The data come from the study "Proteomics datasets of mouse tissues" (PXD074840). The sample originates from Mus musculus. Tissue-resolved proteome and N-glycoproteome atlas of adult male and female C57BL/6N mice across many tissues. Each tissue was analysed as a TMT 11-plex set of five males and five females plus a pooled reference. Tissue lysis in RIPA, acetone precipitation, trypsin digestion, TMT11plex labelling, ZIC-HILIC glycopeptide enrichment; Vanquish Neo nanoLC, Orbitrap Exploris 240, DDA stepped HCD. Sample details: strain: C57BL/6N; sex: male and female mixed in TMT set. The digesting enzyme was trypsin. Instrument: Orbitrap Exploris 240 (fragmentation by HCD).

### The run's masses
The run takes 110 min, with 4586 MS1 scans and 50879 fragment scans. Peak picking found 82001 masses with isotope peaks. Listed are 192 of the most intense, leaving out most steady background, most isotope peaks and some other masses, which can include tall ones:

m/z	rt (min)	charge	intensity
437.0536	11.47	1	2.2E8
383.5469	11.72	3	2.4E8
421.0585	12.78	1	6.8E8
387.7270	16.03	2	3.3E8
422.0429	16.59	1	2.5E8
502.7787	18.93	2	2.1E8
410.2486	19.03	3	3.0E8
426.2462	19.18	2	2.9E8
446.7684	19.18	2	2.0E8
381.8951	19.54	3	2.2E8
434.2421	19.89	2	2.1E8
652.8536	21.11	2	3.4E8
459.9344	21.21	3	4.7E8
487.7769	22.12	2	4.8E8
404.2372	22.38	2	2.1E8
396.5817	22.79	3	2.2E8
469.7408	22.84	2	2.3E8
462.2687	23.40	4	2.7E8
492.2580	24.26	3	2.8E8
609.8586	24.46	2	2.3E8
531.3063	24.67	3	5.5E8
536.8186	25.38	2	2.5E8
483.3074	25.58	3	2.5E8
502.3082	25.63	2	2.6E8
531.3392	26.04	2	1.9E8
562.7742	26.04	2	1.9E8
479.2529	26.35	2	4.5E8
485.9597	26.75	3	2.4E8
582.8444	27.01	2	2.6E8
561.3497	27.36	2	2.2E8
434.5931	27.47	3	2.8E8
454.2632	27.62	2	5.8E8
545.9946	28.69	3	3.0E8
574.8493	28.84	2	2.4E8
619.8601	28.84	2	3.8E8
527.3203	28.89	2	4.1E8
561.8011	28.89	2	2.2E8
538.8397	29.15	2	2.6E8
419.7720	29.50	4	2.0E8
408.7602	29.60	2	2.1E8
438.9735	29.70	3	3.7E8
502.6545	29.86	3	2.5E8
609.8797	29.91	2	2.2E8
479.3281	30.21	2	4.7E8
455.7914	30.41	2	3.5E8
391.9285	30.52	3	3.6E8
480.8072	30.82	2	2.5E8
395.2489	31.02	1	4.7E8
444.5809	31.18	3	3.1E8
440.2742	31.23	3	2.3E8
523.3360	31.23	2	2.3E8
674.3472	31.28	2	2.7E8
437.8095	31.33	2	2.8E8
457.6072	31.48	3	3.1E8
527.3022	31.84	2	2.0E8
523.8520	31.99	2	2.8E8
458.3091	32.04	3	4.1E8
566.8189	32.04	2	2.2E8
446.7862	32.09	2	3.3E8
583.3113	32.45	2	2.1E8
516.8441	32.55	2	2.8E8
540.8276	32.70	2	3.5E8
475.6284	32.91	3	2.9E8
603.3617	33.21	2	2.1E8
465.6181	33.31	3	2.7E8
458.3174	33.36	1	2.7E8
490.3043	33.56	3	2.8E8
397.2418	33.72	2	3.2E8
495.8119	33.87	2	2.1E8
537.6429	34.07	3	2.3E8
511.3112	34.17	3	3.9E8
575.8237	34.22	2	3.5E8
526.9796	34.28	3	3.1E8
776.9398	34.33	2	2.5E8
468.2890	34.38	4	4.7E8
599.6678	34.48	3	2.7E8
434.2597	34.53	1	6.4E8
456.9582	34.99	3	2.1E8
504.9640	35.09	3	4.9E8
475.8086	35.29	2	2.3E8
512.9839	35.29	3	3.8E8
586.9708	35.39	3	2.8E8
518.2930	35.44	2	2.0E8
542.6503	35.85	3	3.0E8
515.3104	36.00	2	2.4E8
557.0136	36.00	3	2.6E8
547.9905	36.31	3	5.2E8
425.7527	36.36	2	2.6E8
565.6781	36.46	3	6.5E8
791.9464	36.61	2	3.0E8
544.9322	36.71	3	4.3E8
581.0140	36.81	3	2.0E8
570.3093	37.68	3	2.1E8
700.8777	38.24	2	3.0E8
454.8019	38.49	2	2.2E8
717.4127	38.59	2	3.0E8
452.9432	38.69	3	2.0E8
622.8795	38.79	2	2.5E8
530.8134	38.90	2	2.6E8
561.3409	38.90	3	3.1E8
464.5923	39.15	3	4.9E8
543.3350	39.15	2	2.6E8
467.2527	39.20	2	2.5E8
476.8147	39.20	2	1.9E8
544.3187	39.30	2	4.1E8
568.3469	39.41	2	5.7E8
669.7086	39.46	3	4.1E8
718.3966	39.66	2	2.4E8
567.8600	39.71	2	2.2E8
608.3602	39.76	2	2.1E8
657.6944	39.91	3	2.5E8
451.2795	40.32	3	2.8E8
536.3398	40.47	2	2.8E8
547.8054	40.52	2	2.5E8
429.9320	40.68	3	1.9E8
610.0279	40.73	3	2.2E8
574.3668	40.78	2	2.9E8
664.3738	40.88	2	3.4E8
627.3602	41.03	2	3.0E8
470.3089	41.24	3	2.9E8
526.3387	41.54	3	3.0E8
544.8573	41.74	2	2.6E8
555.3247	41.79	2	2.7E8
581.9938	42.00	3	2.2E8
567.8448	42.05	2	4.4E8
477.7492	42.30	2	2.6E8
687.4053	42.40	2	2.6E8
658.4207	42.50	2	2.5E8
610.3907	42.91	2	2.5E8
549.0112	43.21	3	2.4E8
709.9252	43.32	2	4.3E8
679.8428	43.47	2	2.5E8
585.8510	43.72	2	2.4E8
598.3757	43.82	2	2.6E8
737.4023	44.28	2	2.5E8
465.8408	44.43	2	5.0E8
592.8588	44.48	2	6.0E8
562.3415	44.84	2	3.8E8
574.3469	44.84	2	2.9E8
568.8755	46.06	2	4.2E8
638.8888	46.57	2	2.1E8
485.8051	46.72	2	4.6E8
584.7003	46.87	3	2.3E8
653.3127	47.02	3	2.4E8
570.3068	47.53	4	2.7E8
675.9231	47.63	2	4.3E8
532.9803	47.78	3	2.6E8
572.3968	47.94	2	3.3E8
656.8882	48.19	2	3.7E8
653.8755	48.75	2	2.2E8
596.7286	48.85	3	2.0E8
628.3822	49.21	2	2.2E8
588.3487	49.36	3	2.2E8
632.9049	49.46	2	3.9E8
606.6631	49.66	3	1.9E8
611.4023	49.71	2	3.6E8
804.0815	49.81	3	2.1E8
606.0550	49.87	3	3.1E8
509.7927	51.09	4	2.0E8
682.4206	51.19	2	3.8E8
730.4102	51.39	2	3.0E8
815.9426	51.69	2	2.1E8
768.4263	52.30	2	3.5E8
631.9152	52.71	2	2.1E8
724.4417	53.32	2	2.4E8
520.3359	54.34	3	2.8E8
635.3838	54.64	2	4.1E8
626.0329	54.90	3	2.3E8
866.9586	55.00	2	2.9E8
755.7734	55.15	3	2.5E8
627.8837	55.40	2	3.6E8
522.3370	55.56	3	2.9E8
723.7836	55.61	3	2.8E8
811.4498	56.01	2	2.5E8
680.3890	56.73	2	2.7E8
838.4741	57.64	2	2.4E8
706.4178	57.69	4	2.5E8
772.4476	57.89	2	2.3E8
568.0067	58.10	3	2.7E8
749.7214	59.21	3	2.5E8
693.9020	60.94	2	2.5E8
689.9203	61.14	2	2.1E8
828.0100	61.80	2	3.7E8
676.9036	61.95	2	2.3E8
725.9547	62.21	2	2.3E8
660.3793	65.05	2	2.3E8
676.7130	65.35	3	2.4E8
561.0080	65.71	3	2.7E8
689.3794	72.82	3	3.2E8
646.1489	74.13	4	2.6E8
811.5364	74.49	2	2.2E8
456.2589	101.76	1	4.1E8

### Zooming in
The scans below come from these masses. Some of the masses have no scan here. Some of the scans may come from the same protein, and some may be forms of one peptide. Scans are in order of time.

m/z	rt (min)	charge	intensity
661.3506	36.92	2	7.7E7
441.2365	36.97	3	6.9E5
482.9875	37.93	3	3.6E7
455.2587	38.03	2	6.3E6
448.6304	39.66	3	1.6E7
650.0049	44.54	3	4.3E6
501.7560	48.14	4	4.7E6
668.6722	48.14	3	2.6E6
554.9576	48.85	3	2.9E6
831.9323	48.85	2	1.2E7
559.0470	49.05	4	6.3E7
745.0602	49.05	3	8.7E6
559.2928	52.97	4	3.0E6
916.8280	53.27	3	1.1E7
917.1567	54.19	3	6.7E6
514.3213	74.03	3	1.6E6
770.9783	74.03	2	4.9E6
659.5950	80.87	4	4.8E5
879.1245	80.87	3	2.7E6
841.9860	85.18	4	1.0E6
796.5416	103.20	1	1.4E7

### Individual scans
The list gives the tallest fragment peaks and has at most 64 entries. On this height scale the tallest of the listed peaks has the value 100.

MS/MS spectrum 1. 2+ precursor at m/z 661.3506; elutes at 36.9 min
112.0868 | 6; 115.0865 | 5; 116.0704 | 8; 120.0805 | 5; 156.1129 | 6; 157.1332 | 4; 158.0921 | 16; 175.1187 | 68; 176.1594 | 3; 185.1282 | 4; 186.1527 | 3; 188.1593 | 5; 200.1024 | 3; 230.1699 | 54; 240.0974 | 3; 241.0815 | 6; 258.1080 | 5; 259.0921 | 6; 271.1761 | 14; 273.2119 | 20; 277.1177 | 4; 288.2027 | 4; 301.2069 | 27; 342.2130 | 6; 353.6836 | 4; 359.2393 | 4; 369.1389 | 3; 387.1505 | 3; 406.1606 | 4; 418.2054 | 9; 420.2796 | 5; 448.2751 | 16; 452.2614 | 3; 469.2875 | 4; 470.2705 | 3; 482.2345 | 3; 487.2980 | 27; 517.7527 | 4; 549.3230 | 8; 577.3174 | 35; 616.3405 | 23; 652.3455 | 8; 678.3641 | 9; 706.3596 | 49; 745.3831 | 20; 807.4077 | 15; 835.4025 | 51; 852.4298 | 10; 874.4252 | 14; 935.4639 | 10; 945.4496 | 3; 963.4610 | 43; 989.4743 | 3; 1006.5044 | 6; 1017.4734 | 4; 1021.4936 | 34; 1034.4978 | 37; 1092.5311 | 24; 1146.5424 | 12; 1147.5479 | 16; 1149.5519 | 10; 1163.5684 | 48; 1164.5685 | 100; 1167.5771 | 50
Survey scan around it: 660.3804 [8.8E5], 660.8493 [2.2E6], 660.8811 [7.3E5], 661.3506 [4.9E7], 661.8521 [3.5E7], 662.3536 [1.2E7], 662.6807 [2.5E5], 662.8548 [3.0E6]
Shortlist: {"(tmt)-AFEEEQALR": "99%"}
From: 4-hydroxyphenylpyruvate dioxygenase (Hpd, P49429)
Ion assignments: immonium R-NH3 (112.09), immonium F (120.08), int. AL-CO (157.13), y1-NH3 (158.09), y1 (175.12), int. AL (185.13), int. QA (200.10), whole tag (230.17), int. EQ-H2O (240.10), int. EE-H2O (241.08), int. EQ (258.11), int. EE (259.09), y2-NH3 (271.18), a1 (273.21), int. FE (277.12), y2 (288.20), b1 (301.21), y3-NH3 (342.21), y3 (359.24), int. EEQ-H2O (369.14), int. EEQ (387.15), int. FEE (406.16), a2 (420.28), b2 (448.28), y4-H2O (469.29), y4-NH3 (470.27), y4 (487.30), a3 (549.32), b3 (577.32), y5 (616.34), p-H2O++ (652.35), a4 (678.36), b4 (706.36), y6 (745.38), a5 (807.41), b5 (835.40), y7 (874.43), a6 (935.46), b6-H2O (945.45), b6 (963.46), a7 (1006.50), b7-NH3 (1017.47), y8 (1021.49), b7 (1034.50)

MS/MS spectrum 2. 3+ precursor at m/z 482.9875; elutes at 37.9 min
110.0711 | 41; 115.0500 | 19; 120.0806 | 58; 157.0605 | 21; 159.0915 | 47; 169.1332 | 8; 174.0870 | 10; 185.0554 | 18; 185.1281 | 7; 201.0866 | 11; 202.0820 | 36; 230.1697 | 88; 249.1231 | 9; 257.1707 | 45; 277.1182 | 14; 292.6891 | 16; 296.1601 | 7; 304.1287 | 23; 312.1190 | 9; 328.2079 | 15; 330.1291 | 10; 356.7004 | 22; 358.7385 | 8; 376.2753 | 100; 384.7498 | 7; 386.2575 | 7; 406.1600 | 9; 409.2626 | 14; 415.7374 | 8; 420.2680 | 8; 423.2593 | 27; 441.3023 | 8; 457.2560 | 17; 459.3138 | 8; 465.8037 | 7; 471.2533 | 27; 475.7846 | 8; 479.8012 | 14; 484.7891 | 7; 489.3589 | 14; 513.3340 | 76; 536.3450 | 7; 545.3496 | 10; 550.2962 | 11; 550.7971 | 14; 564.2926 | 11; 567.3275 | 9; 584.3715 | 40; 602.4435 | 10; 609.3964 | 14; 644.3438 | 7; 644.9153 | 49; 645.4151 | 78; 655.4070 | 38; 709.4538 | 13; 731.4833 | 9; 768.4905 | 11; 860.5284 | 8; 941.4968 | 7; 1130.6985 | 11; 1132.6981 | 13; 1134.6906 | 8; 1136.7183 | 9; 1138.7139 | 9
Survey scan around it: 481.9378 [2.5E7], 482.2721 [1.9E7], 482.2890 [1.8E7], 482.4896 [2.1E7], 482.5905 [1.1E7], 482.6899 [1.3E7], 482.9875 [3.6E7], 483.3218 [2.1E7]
Shortlist: unknown

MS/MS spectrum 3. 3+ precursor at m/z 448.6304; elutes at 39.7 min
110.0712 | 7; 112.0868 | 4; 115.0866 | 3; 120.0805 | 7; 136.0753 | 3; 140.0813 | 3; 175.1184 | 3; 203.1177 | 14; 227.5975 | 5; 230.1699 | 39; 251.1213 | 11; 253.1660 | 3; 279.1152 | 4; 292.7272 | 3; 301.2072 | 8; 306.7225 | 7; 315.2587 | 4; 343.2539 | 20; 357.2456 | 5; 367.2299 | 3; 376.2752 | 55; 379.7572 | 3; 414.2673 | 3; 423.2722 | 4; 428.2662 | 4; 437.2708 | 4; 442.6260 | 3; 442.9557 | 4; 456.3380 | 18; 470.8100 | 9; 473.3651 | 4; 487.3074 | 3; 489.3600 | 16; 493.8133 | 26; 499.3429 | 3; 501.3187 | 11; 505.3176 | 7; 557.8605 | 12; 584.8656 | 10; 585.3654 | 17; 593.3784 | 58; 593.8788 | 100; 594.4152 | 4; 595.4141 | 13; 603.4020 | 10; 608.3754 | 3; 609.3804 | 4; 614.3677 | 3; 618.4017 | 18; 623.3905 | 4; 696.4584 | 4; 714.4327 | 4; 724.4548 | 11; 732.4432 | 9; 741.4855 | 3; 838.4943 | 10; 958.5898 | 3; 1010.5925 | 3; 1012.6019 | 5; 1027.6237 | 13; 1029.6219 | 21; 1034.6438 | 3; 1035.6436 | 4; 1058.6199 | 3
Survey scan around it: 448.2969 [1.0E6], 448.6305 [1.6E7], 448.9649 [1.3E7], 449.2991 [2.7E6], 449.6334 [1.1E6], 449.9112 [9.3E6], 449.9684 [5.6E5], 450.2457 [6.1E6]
Shortlist: {"(tmt)-LLRENLK(tmt)": "99%"}
From: 4-hydroxyphenylpyruvate dioxygenase (Hpd, P49429) (or a close relative)
Ion assignments: immonium R-NH3 (112.09), whole tag (230.17), b3++ (306.72), a1 (315.26), b1 (343.25), y1 (376.28), b5++ (428.27), p-H2O+++ (442.63), p-NH3+++ (442.96), b2 (456.34), y2 (489.36), y6++ (501.32), b3-NH3 (595.41), y3 (603.40), y4-H2O (714.43), b4-NH3 (724.45), y4 (732.44), b4 (741.49), b5-NH3 (838.49)

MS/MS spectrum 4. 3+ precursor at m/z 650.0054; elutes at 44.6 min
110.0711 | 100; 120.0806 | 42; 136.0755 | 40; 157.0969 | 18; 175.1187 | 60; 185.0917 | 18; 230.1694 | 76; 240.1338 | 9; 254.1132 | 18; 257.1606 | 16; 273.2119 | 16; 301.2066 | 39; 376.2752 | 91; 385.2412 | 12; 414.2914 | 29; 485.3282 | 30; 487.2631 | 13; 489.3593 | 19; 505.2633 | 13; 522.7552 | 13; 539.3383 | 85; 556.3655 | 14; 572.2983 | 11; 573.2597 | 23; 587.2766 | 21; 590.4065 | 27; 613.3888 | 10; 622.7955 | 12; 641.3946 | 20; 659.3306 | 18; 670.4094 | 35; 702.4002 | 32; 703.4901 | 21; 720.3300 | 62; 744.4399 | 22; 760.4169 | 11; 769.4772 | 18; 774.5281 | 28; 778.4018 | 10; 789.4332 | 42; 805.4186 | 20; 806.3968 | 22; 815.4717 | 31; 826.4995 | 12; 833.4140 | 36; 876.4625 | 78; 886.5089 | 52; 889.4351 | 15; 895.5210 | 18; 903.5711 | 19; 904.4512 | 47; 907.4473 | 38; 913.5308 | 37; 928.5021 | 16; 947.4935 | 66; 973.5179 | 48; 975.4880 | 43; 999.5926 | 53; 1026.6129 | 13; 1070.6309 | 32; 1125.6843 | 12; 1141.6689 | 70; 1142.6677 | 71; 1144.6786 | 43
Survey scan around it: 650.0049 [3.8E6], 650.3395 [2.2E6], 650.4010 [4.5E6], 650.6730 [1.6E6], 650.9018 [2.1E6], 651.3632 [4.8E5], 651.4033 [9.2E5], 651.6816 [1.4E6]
Shortlist: {"ERGTEFLAAPSSYYK(tmt)": "99%"}
From: 4-hydroxyphenylpyruvate dioxygenase (Hpd, P49429)
Ion assignments: immonium F (120.08), immonium Y (136.08), whole tag (230.17), int. AAP (240.13), y1 (376.28), y6++ (487.26), y2 (539.34), b5 (573.26), y3 (702.40), b6 (720.33), y4 (789.43), a7 (805.42), b7 (833.41), y5 (876.46), b8 (904.45), a9 (947.49), y6 (973.52), b9 (975.49)

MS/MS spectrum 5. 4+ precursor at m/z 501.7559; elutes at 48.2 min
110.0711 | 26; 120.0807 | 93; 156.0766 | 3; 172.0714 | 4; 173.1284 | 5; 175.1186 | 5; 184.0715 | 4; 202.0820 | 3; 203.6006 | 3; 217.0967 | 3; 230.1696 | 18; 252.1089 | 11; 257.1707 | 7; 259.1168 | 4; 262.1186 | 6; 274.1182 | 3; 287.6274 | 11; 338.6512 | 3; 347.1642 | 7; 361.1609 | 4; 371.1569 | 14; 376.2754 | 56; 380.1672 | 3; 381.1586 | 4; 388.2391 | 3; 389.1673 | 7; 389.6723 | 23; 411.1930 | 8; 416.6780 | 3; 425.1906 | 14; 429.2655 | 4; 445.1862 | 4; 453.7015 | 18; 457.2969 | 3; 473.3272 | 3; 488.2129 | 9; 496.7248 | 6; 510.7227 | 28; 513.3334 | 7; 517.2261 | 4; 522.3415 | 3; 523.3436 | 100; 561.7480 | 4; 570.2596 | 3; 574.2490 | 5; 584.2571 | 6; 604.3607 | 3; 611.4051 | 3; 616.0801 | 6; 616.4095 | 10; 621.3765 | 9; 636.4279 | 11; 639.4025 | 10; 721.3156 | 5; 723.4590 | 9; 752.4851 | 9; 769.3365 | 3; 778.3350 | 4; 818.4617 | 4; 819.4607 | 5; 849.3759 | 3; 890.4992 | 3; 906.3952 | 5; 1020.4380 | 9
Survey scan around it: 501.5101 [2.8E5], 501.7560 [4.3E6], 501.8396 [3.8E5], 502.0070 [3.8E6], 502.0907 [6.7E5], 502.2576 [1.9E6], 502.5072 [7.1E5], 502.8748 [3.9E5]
Shortlist: {"HNHQGFGAGNFNSLFK(tmt)": "99%"}
From: 4-hydroxyphenylpyruvate dioxygenase (Hpd, P49429)
Ion assignments: immonium H (110.07), immonium F (120.08), int. GN (172.07), int. NS-H2O (184.07), int. NS (202.08), whole tag (230.17), b2 (252.11), b4++ (259.12), int. NF (262.12), b5++ (287.63), b6++ (361.16), b3-H2O (371.16), y1 (376.28), int. NHQ (380.17), b7-NH3++ (381.16), b3 (389.17), b7++ (389.67), b8-NH3++ (416.68), b8++ (425.19), b9-NH3++ (445.19), b9++ (453.70), b10++ (510.72), b4 (517.23), y2 (523.34), b5 (574.25), b11++ (584.26), y3 (636.43), b6 (721.32), y4 (723.46), b7 (778.34), b8 (849.38), b9 (906.40), b10 (1020.44)

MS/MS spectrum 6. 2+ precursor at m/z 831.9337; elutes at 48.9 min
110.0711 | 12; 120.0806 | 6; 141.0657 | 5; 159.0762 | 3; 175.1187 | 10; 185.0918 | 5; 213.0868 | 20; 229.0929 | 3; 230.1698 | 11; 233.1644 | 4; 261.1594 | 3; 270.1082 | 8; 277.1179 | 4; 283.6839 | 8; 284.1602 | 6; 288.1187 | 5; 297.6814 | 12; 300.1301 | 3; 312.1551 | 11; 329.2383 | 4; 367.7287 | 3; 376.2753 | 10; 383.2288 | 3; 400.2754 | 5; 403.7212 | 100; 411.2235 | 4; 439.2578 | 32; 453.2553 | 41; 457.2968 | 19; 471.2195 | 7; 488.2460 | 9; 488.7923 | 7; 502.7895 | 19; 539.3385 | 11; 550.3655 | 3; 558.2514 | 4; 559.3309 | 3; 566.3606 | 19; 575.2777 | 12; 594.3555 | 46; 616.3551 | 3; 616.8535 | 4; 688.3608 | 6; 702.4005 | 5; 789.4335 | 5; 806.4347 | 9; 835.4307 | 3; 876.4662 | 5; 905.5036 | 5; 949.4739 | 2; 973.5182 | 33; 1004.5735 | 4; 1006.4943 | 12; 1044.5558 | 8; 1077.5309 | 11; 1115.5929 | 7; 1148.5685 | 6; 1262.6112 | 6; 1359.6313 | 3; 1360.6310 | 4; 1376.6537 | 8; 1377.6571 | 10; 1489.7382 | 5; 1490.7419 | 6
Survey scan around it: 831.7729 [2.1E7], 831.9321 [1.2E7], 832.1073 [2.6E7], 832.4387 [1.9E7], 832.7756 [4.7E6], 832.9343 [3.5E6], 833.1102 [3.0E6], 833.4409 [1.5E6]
Compared with scan 4, this peptide measures about 285.14 Da lighter. Recurring here: that scan's y1, y2, y3, y4, y5 and y6. Moved by the same mass: scan 4's b5 to 288.12 (b3 here).
Shortlist: {"GTEFLAAPSSYYK(tmt)": "99%"}
From: 4-hydroxyphenylpyruvate dioxygenase (Hpd, P49429)
Ion assignments: immonium F (120.08), b2-H2O (141.07), b2 (159.08), whole tag (230.17), b3-H2O (270.11), b3 (288.12), y1 (376.28), y2 (539.34), y3 (702.40), y4 (789.43), y5 (876.47), y6 (973.52), y7 (1044.56), y8 (1115.59)

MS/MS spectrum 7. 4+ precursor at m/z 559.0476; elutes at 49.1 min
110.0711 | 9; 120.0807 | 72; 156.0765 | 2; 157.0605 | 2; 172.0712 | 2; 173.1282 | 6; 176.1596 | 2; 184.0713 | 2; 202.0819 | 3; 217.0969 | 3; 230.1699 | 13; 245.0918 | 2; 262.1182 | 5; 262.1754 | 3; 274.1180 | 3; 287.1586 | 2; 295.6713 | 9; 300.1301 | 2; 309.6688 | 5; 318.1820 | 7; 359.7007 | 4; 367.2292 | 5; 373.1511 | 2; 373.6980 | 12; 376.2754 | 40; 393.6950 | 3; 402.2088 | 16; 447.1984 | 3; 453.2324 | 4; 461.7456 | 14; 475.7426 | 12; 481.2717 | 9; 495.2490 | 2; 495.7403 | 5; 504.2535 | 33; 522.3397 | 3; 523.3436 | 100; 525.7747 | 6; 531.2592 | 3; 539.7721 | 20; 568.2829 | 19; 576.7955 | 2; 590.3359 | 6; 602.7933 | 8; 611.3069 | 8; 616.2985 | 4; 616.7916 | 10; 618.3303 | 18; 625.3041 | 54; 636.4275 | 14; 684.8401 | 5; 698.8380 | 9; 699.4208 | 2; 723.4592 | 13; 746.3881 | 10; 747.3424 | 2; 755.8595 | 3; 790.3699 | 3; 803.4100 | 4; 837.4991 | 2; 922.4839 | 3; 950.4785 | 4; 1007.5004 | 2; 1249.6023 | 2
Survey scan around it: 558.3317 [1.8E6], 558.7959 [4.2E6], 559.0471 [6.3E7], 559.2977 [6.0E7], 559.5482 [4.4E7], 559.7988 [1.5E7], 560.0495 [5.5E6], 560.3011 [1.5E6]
Compared with scan 5, the neutral mass is about 229.17 Da heavier. The peaks in common include scan 5's y1, y2, y3 and y4. Moved by the same mass, divided by the ion's charge: that scan's b2 to 481.27, b3 to 618.33, b4 to 746.39, b4++ to 373.70, b5 to 803.41.
Shortlist: {"(tmt)-HNHQGFGAGNFNSLFK(tmt)": "99%"}
From: 4-hydroxyphenylpyruvate dioxygenase (Hpd, P49429)
Ion assignments: immonium H (110.07), immonium F (120.08), int. GN (172.07), int. NS-H2O (184.07), int. NS (202.08), whole tag (230.17), int. NF (262.12), y2++ (262.18), int. GAGN (300.13), b3++ (309.67), b1 (367.23), b4++ (373.70), y1 (376.28), b5-NH3++ (393.70), b5++ (402.21), b6++ (475.74), b2 (481.27), b7-H2O++ (495.25), b7-NH3++ (495.74), b7++ (504.25), y2 (523.34), b8-NH3++ (531.26), b8++ (539.77), b9++ (568.28), a3 (590.34), b10-H2O++ (616.30), b10-NH3++ (616.79), b3 (618.33), b10++ (625.30), y3 (636.43), b11++ (698.84), y4 (723.46), b4 (746.39), b12-NH3++ (747.34), b12++ (755.86), b13-H2O++ (790.37), b5 (803.41), y5 (837.50), a6 (922.48), b6 (950.48), b7 (1007.50), b10 (1249.60)

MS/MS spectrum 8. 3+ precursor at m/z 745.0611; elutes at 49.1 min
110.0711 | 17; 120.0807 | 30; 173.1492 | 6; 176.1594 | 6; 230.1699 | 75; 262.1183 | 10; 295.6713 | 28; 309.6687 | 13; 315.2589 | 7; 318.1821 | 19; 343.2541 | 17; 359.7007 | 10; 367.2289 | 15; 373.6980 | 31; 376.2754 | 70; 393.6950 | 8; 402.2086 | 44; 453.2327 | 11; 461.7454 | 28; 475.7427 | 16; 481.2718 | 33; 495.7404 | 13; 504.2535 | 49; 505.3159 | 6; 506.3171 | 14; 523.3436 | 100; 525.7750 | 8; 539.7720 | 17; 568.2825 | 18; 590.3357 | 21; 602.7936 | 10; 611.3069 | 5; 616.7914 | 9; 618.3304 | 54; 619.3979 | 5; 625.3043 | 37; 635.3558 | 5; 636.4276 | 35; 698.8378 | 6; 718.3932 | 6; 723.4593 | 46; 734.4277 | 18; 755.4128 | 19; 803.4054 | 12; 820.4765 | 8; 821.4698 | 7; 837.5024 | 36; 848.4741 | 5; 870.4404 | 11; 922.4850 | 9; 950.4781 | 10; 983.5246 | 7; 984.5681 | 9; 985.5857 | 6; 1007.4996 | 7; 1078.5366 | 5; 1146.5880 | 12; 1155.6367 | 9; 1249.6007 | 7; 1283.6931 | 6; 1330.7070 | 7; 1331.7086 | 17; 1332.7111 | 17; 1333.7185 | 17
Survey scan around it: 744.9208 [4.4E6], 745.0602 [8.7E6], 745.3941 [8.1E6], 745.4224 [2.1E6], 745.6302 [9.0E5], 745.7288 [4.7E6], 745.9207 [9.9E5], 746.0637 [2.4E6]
The same neutral mass as scan 7, at another charge and at about the same time. The peaks in common include that scan's b10, b10++, b11++, y1, y2, y3, y4 and y5.
Shortlist: {"(tmt)-HNHQGFGAGNFNSLFK(tmt)": "99%"}
From: 4-hydroxyphenylpyruvate dioxygenase (Hpd, P49429)
Ion assignments: immonium H (110.07), immonium F (120.08), whole tag (230.17), int. NF (262.12), b3++ (309.67), b1 (367.23), b4++ (373.70), y1 (376.28), b5-NH3++ (393.70), b5++ (402.21), b6++ (475.74), b2 (481.27), b7-NH3++ (495.74), b7++ (504.25), y2-NH3 (506.32), y2 (523.34), b8++ (539.77), b9++ (568.28), a3 (590.34), b10-NH3++ (616.79), b3 (618.33), y3-NH3 (619.40), b10++ (625.30), y3 (636.43), b11++ (698.84), y4 (723.46), b5 (803.41), y5-NH3 (820.48), y5 (837.50), a6 (922.49), b6 (950.48), y6 (984.57), b7 (1007.50), b8 (1078.54), y8 (1155.64), b10 (1249.60), y10 (1283.69)

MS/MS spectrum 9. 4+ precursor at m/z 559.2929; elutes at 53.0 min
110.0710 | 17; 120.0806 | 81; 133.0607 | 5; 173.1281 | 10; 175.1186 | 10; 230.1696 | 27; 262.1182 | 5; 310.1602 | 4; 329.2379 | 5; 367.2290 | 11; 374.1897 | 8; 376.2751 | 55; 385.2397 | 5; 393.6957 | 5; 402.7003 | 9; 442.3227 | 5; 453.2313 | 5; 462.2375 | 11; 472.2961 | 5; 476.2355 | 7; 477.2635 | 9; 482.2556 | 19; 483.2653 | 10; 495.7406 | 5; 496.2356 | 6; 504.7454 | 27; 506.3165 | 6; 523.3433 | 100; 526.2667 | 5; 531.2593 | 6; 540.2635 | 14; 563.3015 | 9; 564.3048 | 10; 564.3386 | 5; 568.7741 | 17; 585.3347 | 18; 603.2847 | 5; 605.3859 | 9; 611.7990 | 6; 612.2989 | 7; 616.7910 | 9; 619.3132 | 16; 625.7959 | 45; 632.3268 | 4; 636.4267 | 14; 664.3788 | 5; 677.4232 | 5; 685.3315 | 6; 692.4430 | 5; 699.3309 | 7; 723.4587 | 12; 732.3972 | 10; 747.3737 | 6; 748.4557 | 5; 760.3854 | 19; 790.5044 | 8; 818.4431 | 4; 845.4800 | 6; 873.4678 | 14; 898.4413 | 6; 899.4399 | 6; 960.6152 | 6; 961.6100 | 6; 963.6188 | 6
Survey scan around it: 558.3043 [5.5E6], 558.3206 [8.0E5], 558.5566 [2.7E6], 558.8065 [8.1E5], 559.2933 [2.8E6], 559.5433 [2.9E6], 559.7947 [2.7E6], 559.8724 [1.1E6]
Relative to scan 8, the neutral mass is about 0.98 Da heavier. The peaks in common include scan 8's b1, y1, y2, y3 and y4. Moved by the same mass, divided by the ion's charge: scan 8's b2 to 482.26, b3 to 619.31, b3++ to 310.16, b4++ to 374.19, b5++ to 402.70.
Shortlist: {"(tmt)-HN(deam)HQGFGAGNFNSLFK(tmt)": "99%"}
From: 4-hydroxyphenylpyruvate dioxygenase (Hpd, P49429)
Ion assignments: immonium H (110.07), immonium F (120.08), whole tag (230.17), int. NF (262.12), b3++ (310.16), b1 (367.23), b4++ (374.19), y1 (376.28), b5-H2O++ (393.70), b5++ (402.70), int. FNSL (462.24), b6++ (476.24), b2 (482.26), b7-H2O++ (495.74), b7-NH3++ (496.24), b7++ (504.75), y2-NH3 (506.32), y2 (523.34), b8-H2O++ (531.26), b8++ (540.26), b9++ (568.77), b10-H2O++ (616.79), b3 (619.31), b10++ (625.80), y3 (636.43), b11++ (699.33), y4 (723.46), b4 (747.37)

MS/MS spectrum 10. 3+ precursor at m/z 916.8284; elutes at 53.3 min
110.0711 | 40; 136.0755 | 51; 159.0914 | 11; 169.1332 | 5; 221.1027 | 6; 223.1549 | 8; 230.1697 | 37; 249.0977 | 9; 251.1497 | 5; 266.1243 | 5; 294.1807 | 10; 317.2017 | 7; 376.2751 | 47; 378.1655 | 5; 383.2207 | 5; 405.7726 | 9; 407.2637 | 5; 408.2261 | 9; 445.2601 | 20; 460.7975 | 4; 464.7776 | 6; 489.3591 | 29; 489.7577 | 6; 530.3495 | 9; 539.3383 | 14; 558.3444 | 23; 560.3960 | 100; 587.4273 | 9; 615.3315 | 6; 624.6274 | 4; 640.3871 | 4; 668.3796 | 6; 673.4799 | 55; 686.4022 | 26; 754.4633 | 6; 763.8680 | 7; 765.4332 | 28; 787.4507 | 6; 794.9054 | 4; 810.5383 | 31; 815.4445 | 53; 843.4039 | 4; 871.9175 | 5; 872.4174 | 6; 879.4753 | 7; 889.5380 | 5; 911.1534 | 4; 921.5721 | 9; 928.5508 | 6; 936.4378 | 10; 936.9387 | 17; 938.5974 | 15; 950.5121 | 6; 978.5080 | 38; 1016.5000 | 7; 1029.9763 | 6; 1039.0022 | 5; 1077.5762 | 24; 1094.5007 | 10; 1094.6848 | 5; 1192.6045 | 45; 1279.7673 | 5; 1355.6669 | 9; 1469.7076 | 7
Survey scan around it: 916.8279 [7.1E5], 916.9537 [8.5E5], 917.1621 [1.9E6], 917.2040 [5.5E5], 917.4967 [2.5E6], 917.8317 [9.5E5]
Shortlist: {"(tmt)-SQIQEYVDYNGGAGVQHIALK(tmt)": "99%"}
From: 4-hydroxyphenylpyruvate dioxygenase (Hpd, P49429)
Ion assignments: immonium H (110.07), immonium Y (136.08), int. HI-CO (223.15), whole tag (230.17), int. HI (251.15), int. QH (266.12), b1 (317.20), y1 (376.28), int. YVD (378.17), y5++ (405.77), b2 (445.26), y2 (489.36), a3 (530.35), y8-NH3++ (539.34), b3 (558.34), y3 (560.40), y11++ (640.39), y4 (673.48), b4 (686.40), a5 (787.45), y5 (810.54), b5 (815.44), p-NH3+++ (911.15), y6-NH3 (921.57), y6 (938.60), a6 (950.51), b6 (978.51), b7 (1077.58), y8 (1094.68), b8 (1192.60), y11 (1279.77), b9 (1355.67), b10 (1469.71)

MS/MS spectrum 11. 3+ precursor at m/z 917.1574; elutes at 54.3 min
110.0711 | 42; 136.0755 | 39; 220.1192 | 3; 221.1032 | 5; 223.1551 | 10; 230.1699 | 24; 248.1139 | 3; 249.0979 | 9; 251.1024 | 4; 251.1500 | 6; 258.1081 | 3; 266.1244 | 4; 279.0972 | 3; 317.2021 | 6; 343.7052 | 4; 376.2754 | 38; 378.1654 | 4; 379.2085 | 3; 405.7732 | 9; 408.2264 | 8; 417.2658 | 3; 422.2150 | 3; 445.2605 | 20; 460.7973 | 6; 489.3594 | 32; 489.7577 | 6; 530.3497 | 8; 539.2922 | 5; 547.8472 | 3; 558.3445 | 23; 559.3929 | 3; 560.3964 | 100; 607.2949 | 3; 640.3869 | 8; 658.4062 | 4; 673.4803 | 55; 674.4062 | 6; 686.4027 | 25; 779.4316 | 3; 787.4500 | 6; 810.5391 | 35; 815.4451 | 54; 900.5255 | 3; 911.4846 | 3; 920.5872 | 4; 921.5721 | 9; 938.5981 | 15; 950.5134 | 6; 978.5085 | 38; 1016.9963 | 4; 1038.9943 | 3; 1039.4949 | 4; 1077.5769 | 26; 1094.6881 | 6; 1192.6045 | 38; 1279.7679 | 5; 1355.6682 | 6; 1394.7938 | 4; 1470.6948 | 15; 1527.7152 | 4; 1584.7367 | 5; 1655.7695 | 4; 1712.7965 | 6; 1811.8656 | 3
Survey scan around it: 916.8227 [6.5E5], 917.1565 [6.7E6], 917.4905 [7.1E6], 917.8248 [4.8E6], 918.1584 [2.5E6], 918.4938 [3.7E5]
Compared with scan 10, this peptide measures about 0.99 Da heavier. Shared peaks include that scan's y3, y4, y5, y5++, y6, y8, y11 and y11++. Shifted by that mass: that scan's b10 to 1470.69.
Shortlist: {"(tmt)-SQIQEYVDYN(deam)GGAGVQHIALK(tmt)": "99%"}
From: 4-hydroxyphenylpyruvate dioxygenase (Hpd, P49429)
Ion assignments: immonium H (110.07), immonium Y (136.08), int. HI-CO (223.16), whole tag (230.17), int. DY-CO (251.10), int. HI (251.15), int. QE (258.11), int. QH (266.12), int. DY (279.10), b1 (317.20), y1 (376.28), int. YVD (378.17), int. QHI (379.21), y5++ (405.77), a2 (417.27), int. GVQH (422.22), b2 (445.26), y2 (489.36), a3 (530.35), y8++ (547.85), b3 (558.34), y3 (560.40), y11++ (640.39), a4 (658.41), y4 (673.48), b4 (686.40), y13++ (779.43), a5 (787.45), y5 (810.54), b5 (815.45), p-NH3+++ (911.48), y6-NH3 (921.57), y6 (938.60), a6 (950.51), b6 (978.51), b17++ (1038.99), b17++ iso1 (1039.49), b7 (1077.58), y8 (1094.69), b8 (1192.60), y11 (1279.77), b9 (1355.67), y12 (1394.79), b10 (1470.69), b11 (1527.72), b12 (1584.74), b13 (1655.77), b14 (1712.80), b15 (1811.87)

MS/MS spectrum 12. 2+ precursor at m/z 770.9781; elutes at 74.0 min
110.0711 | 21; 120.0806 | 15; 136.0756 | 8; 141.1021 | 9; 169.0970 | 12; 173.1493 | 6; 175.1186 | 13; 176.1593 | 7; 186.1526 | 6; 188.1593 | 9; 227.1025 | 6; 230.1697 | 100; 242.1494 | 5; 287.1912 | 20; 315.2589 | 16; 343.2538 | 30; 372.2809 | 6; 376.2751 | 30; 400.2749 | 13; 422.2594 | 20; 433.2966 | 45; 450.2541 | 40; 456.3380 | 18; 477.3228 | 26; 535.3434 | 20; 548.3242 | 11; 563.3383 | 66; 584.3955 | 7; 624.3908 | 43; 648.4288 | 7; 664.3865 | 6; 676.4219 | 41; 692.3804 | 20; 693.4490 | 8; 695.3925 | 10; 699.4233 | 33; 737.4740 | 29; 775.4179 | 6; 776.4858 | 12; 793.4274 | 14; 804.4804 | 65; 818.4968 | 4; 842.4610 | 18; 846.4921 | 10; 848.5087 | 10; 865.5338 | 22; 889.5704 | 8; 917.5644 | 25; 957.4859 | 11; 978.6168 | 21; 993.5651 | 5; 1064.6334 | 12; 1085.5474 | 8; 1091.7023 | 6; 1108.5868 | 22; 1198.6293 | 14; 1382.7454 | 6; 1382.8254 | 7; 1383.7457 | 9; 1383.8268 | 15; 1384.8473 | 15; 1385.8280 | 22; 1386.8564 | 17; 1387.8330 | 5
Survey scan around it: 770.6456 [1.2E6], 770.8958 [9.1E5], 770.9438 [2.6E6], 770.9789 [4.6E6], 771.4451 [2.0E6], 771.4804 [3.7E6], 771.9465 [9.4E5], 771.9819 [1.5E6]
Shortlist: {"(tmt)-GYLLQIFTK(tmt)": "99%"}
From: 4-hydroxyphenylpyruvate dioxygenase (Hpd, P49429)
Ion assignments: immonium F (120.08), immonium Y (136.08), whole tag (230.17), int. LQ (242.15), b1 (287.19), y1 (376.28), a2 (422.26), b2 (450.25), y2 (477.32), a3 (535.34), b3 (563.34), y3 (624.39), a4 (648.43), b4 (676.42), y4 (737.47), a5 (776.49), b5 (804.48), y5-NH3 (848.51), y5 (865.53), a6 (889.57), b6 (917.56), y6 (978.62), b7 (1064.63), y7 (1091.70)

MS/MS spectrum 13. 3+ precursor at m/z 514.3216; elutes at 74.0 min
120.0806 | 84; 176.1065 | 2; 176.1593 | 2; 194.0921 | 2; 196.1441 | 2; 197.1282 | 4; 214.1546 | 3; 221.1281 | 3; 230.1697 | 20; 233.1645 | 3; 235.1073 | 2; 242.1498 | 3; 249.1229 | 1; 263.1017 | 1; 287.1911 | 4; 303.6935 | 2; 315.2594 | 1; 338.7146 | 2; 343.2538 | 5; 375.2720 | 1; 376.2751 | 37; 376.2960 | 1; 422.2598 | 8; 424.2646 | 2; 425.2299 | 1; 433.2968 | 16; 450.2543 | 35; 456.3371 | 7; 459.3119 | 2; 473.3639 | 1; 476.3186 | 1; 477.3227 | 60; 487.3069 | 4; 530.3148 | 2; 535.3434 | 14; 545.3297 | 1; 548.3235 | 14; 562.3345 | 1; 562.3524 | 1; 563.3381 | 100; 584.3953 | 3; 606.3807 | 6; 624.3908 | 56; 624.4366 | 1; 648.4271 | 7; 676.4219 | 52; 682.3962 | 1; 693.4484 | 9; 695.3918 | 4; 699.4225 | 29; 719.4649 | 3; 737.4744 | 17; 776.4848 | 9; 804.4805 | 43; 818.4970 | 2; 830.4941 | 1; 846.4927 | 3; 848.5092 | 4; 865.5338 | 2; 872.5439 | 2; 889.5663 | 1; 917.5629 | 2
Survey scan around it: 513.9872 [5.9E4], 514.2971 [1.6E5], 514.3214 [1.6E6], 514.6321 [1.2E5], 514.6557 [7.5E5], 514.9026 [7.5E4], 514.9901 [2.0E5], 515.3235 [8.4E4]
Same neutral mass as scan 12, in a different charge state and at about the same time. The peaks in common include that scan's b4, b5, b6, y1, y2, y3, y4 and y5.
Shortlist: {"(tmt)-GYLLQIFTK(tmt)": "99%"}
From: 4-hydroxyphenylpyruvate dioxygenase (Hpd, P49429)
Ion assignments: immonium F (120.08), int. LQ-CO (214.15), int. FT-CO (221.13), whole tag (230.17), int. LQ (242.15), int. FT (249.12), b1 (287.19), y3-H2O++ (303.69), y1 (376.28), a2 (422.26), y5-H2O++ (424.26), b2 (450.25), y2-H2O (459.31), y2 (477.32), a3 (535.34), b3-H2O (545.33), b3 (563.34), y3-H2O (606.38), y3 (624.39), a4 (648.43), b4 (676.42), y4-H2O (719.46), y4 (737.47), a5 (776.48), b5 (804.48), y5-NH3 (848.51), y5 (865.53), a6 (889.57), b6 (917.56)

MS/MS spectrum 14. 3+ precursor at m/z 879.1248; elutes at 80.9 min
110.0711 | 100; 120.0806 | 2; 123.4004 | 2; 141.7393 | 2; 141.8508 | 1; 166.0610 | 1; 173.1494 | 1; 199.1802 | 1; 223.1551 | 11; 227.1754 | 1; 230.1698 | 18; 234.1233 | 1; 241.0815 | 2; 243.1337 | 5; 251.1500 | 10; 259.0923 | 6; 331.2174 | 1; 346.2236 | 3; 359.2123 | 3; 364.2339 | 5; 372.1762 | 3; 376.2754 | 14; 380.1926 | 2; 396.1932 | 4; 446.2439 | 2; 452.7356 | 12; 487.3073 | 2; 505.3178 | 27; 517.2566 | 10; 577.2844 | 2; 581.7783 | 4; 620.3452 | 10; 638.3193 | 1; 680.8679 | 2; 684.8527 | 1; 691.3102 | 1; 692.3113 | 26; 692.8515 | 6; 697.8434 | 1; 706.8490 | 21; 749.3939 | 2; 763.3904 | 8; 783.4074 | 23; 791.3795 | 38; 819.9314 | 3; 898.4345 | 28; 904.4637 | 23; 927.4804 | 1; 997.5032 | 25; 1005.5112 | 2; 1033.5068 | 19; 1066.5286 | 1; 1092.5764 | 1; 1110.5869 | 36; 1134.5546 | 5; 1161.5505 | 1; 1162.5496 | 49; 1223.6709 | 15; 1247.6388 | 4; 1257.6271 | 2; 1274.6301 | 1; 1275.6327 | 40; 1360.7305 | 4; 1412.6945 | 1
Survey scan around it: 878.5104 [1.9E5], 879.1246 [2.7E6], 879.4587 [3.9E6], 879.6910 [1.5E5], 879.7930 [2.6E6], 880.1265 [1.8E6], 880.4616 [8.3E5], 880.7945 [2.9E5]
Shortlist: {"(tmt)-ESMDVLEELHILVDYDEK(tmt)": "99%"}
From: 4-hydroxyphenylpyruvate dioxygenase (Hpd, P49429)
Ion assignments: immonium H (110.07), int. IL-CO (199.18), int. LH-CO (223.16), int. IL (227.18), whole tag (230.17), int. EE-H2O (241.08), int. LE (243.13), int. LH (251.15), int. EE (259.09), a1 (331.22), b1 (359.21), int. LHI (364.23), int. LEE (372.18), y1 (376.28), int. ELH (380.19), b2 (446.24), y2-H2O (487.31), y2 (505.32), b3 (577.28), y3 (620.35), y9++ (680.87), b4 (692.31), b10-H2O++ (697.84), b10++ (706.85), b11++ (763.39), y4 (783.41), b5 (791.38), b12++ (819.93), y5 (898.43), b6 (904.46), y6 (997.50), a7 (1005.51), b7 (1033.51), y7-H2O (1092.58), y7 (1110.59), a8 (1134.55), b8 (1162.55), y8 (1223.67), a9 (1247.64), b9-H2O (1257.63), b9 (1275.63), y9 (1360.73), b10 (1412.69)

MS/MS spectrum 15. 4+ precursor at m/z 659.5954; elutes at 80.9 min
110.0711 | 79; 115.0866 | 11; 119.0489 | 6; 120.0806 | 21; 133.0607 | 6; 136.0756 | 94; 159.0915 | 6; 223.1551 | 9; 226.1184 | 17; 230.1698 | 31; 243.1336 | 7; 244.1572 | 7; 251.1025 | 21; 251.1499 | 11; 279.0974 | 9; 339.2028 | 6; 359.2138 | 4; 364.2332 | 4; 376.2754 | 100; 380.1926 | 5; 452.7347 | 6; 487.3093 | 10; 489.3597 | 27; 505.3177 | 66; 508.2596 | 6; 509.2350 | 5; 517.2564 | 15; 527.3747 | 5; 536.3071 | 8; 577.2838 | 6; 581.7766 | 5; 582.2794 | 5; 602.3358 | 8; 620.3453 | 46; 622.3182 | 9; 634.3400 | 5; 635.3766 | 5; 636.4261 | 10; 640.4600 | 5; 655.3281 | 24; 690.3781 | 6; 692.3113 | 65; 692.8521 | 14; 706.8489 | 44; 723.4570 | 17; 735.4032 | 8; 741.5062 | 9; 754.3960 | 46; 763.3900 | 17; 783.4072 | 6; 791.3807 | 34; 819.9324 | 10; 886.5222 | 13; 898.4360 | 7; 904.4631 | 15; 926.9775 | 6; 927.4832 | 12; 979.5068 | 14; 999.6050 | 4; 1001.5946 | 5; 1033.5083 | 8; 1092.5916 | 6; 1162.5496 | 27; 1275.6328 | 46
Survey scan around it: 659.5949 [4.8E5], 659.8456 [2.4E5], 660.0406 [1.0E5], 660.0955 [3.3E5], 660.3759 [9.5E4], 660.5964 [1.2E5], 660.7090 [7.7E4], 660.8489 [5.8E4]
Same neutral mass as scan 14, in a different charge state and at about the same time. The peaks in common include that scan's b10++, b11++, b12++, y1, y2, y3, y4 and y5.
Shortlist: {"(tmt)-ESMDVLEELHILVDYDEK(tmt)": "99%"}
From: 4-hydroxyphenylpyruvate dioxygenase (Hpd, P49429)
Ion assignments: immonium H (110.07), immonium Y (136.08), int. LH-CO (223.16), whole tag (230.17), int. LE (243.13), y2-H2O++ (244.16), int. DY-CO (251.10), int. LH (251.15), int. DY (279.10), b1 (359.21), int. LHI (364.23), y1 (376.28), int. ELH (380.19), y2-H2O (487.31), y2 (505.32), int. EELH (509.24), b3 (577.28), y3-H2O (602.34), y3 (620.35), b4 (692.31), b10++ (706.85), b11++ (763.39), y4 (783.41), b5 (791.38), b12++ (819.93), y5 (898.44), b6 (904.46), b14++ (926.98), b14++ iso1 (927.48), b7 (1033.51), b8 (1162.55), b9 (1275.63)

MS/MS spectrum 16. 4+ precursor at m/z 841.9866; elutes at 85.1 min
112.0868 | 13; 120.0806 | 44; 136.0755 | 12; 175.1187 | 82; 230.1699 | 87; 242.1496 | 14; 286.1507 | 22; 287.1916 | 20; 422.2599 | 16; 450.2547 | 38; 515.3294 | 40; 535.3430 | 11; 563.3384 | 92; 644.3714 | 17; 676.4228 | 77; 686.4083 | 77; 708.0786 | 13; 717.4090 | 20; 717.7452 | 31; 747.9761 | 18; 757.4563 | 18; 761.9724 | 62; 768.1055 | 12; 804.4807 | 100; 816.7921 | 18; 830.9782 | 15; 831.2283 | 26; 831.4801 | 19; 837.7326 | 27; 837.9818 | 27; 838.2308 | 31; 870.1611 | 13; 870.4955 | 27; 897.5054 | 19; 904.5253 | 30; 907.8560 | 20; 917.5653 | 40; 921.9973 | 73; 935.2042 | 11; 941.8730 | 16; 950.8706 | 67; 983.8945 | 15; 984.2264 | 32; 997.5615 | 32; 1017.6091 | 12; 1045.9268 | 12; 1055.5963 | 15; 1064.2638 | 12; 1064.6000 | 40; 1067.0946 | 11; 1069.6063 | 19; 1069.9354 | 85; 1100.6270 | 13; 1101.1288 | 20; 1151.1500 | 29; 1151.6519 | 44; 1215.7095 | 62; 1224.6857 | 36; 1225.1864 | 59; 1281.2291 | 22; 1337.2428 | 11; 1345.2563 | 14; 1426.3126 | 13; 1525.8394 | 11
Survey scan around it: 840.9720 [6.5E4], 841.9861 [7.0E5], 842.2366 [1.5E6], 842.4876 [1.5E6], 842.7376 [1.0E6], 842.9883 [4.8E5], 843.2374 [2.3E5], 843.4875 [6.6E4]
Compared with scan 13, the neutral mass is about 1823.97 Da heavier. The peaks in common include scan 13's b1, b2, b3, b4, b5 and b6.
Shortlist: {"(tmt)-GYLLQIFTK(tmt)PMQDRPTLFLEVIQR": "99%"}
From: 4-hydroxyphenylpyruvate dioxygenase (Hpd, P49429)
Ion assignments: immonium R-NH3 (112.09), immonium F (120.08), immonium Y (136.08), y1 (175.12), whole tag (230.17), int. LQ (242.15), y2-NH3 (286.15), b1 (287.19), a2 (422.26), b2 (450.25), y4 (515.33), a3 (535.34), b3 (563.34), y5 (644.37), b4 (676.42), y11++ (686.41), b14+++ (717.41), b14+++ iso1 (717.75), y6 (757.46), b9++ (761.97), b5 (804.48), y18+++ (816.79), p-NH3++++ (837.73), p-NH3++++ iso1 (837.98), p-NH3++++ iso2 (838.23), b18+++ (870.16), b18+++ iso1 (870.50), y7 (904.53), b19+++ (907.86), b6 (917.57), y15++ (922.00), b20+++ (950.87), b21+++ (983.89), b21+++ iso1 (984.23), b13++ (997.56), y8 (1017.61), b14-NH3++ (1067.09), y16++ (1100.63), y16++ iso1 (1101.13), y17++ (1151.15), y17++ iso1 (1151.65), y10 (1215.71), y18++ (1224.69), y18++ iso1 (1225.19), y19++ (1281.23), y20++ (1345.26)

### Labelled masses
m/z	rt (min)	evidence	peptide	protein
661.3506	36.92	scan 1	(tmt)-AFEEEQALR	Hpd
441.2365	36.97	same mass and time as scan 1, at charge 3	(tmt)-AFEEEQALR	Hpd
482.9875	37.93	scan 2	no label	-
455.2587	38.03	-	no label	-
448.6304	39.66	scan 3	(tmt)-LLRENLK(tmt)	Hpd (or a close relative)
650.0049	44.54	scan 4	ERGTEFLAAPSSYYK(tmt)	Hpd
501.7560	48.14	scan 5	HNHQGFGAGNFNSLFK(tmt)	Hpd
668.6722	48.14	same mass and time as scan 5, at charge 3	HNHQGFGAGNFNSLFK(tmt)	Hpd
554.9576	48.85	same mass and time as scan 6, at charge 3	GTEFLAAPSSYYK(tmt)	Hpd
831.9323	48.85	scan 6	GTEFLAAPSSYYK(tmt)	Hpd
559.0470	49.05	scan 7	(tmt)-HNHQGFGAGNFNSLFK(tmt)	Hpd
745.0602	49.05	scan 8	(tmt)-HNHQGFGAGNFNSLFK(tmt)	Hpd
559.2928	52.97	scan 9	(tmt)-HN(deam)HQGFGAGNFNSLFK(tmt)	Hpd
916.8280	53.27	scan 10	(tmt)-SQIQEYVDYNGGAGVQHIALK(tmt)	Hpd
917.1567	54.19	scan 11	(tmt)-SQIQEYVDYN(deam)GGAGVQHIALK(tmt)	Hpd
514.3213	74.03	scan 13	(tmt)-GYLLQIFTK(tmt)	Hpd
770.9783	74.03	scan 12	(tmt)-GYLLQIFTK(tmt)	Hpd
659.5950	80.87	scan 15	(tmt)-ESMDVLEELHILVDYDEK(tmt)	Hpd
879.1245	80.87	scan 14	(tmt)-ESMDVLEELHILVDYDEK(tmt)	Hpd
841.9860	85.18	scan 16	(tmt)-GYLLQIFTK(tmt)PMQDRPTLFLEVIQR	Hpd
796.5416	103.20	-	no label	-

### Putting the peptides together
- Scans 1, 3, 4, 5, 6, 7, 8, 9, 10, 11, 12, 13, 14, 15 and 16: 9 peptides of 4-hydroxyphenylpyruvate dioxygenase (Hpd, P49429). These scans cover residues 250-270, 283-304 and 312-378 of its 393 residues. 1 of the peptides could also come from a close relative.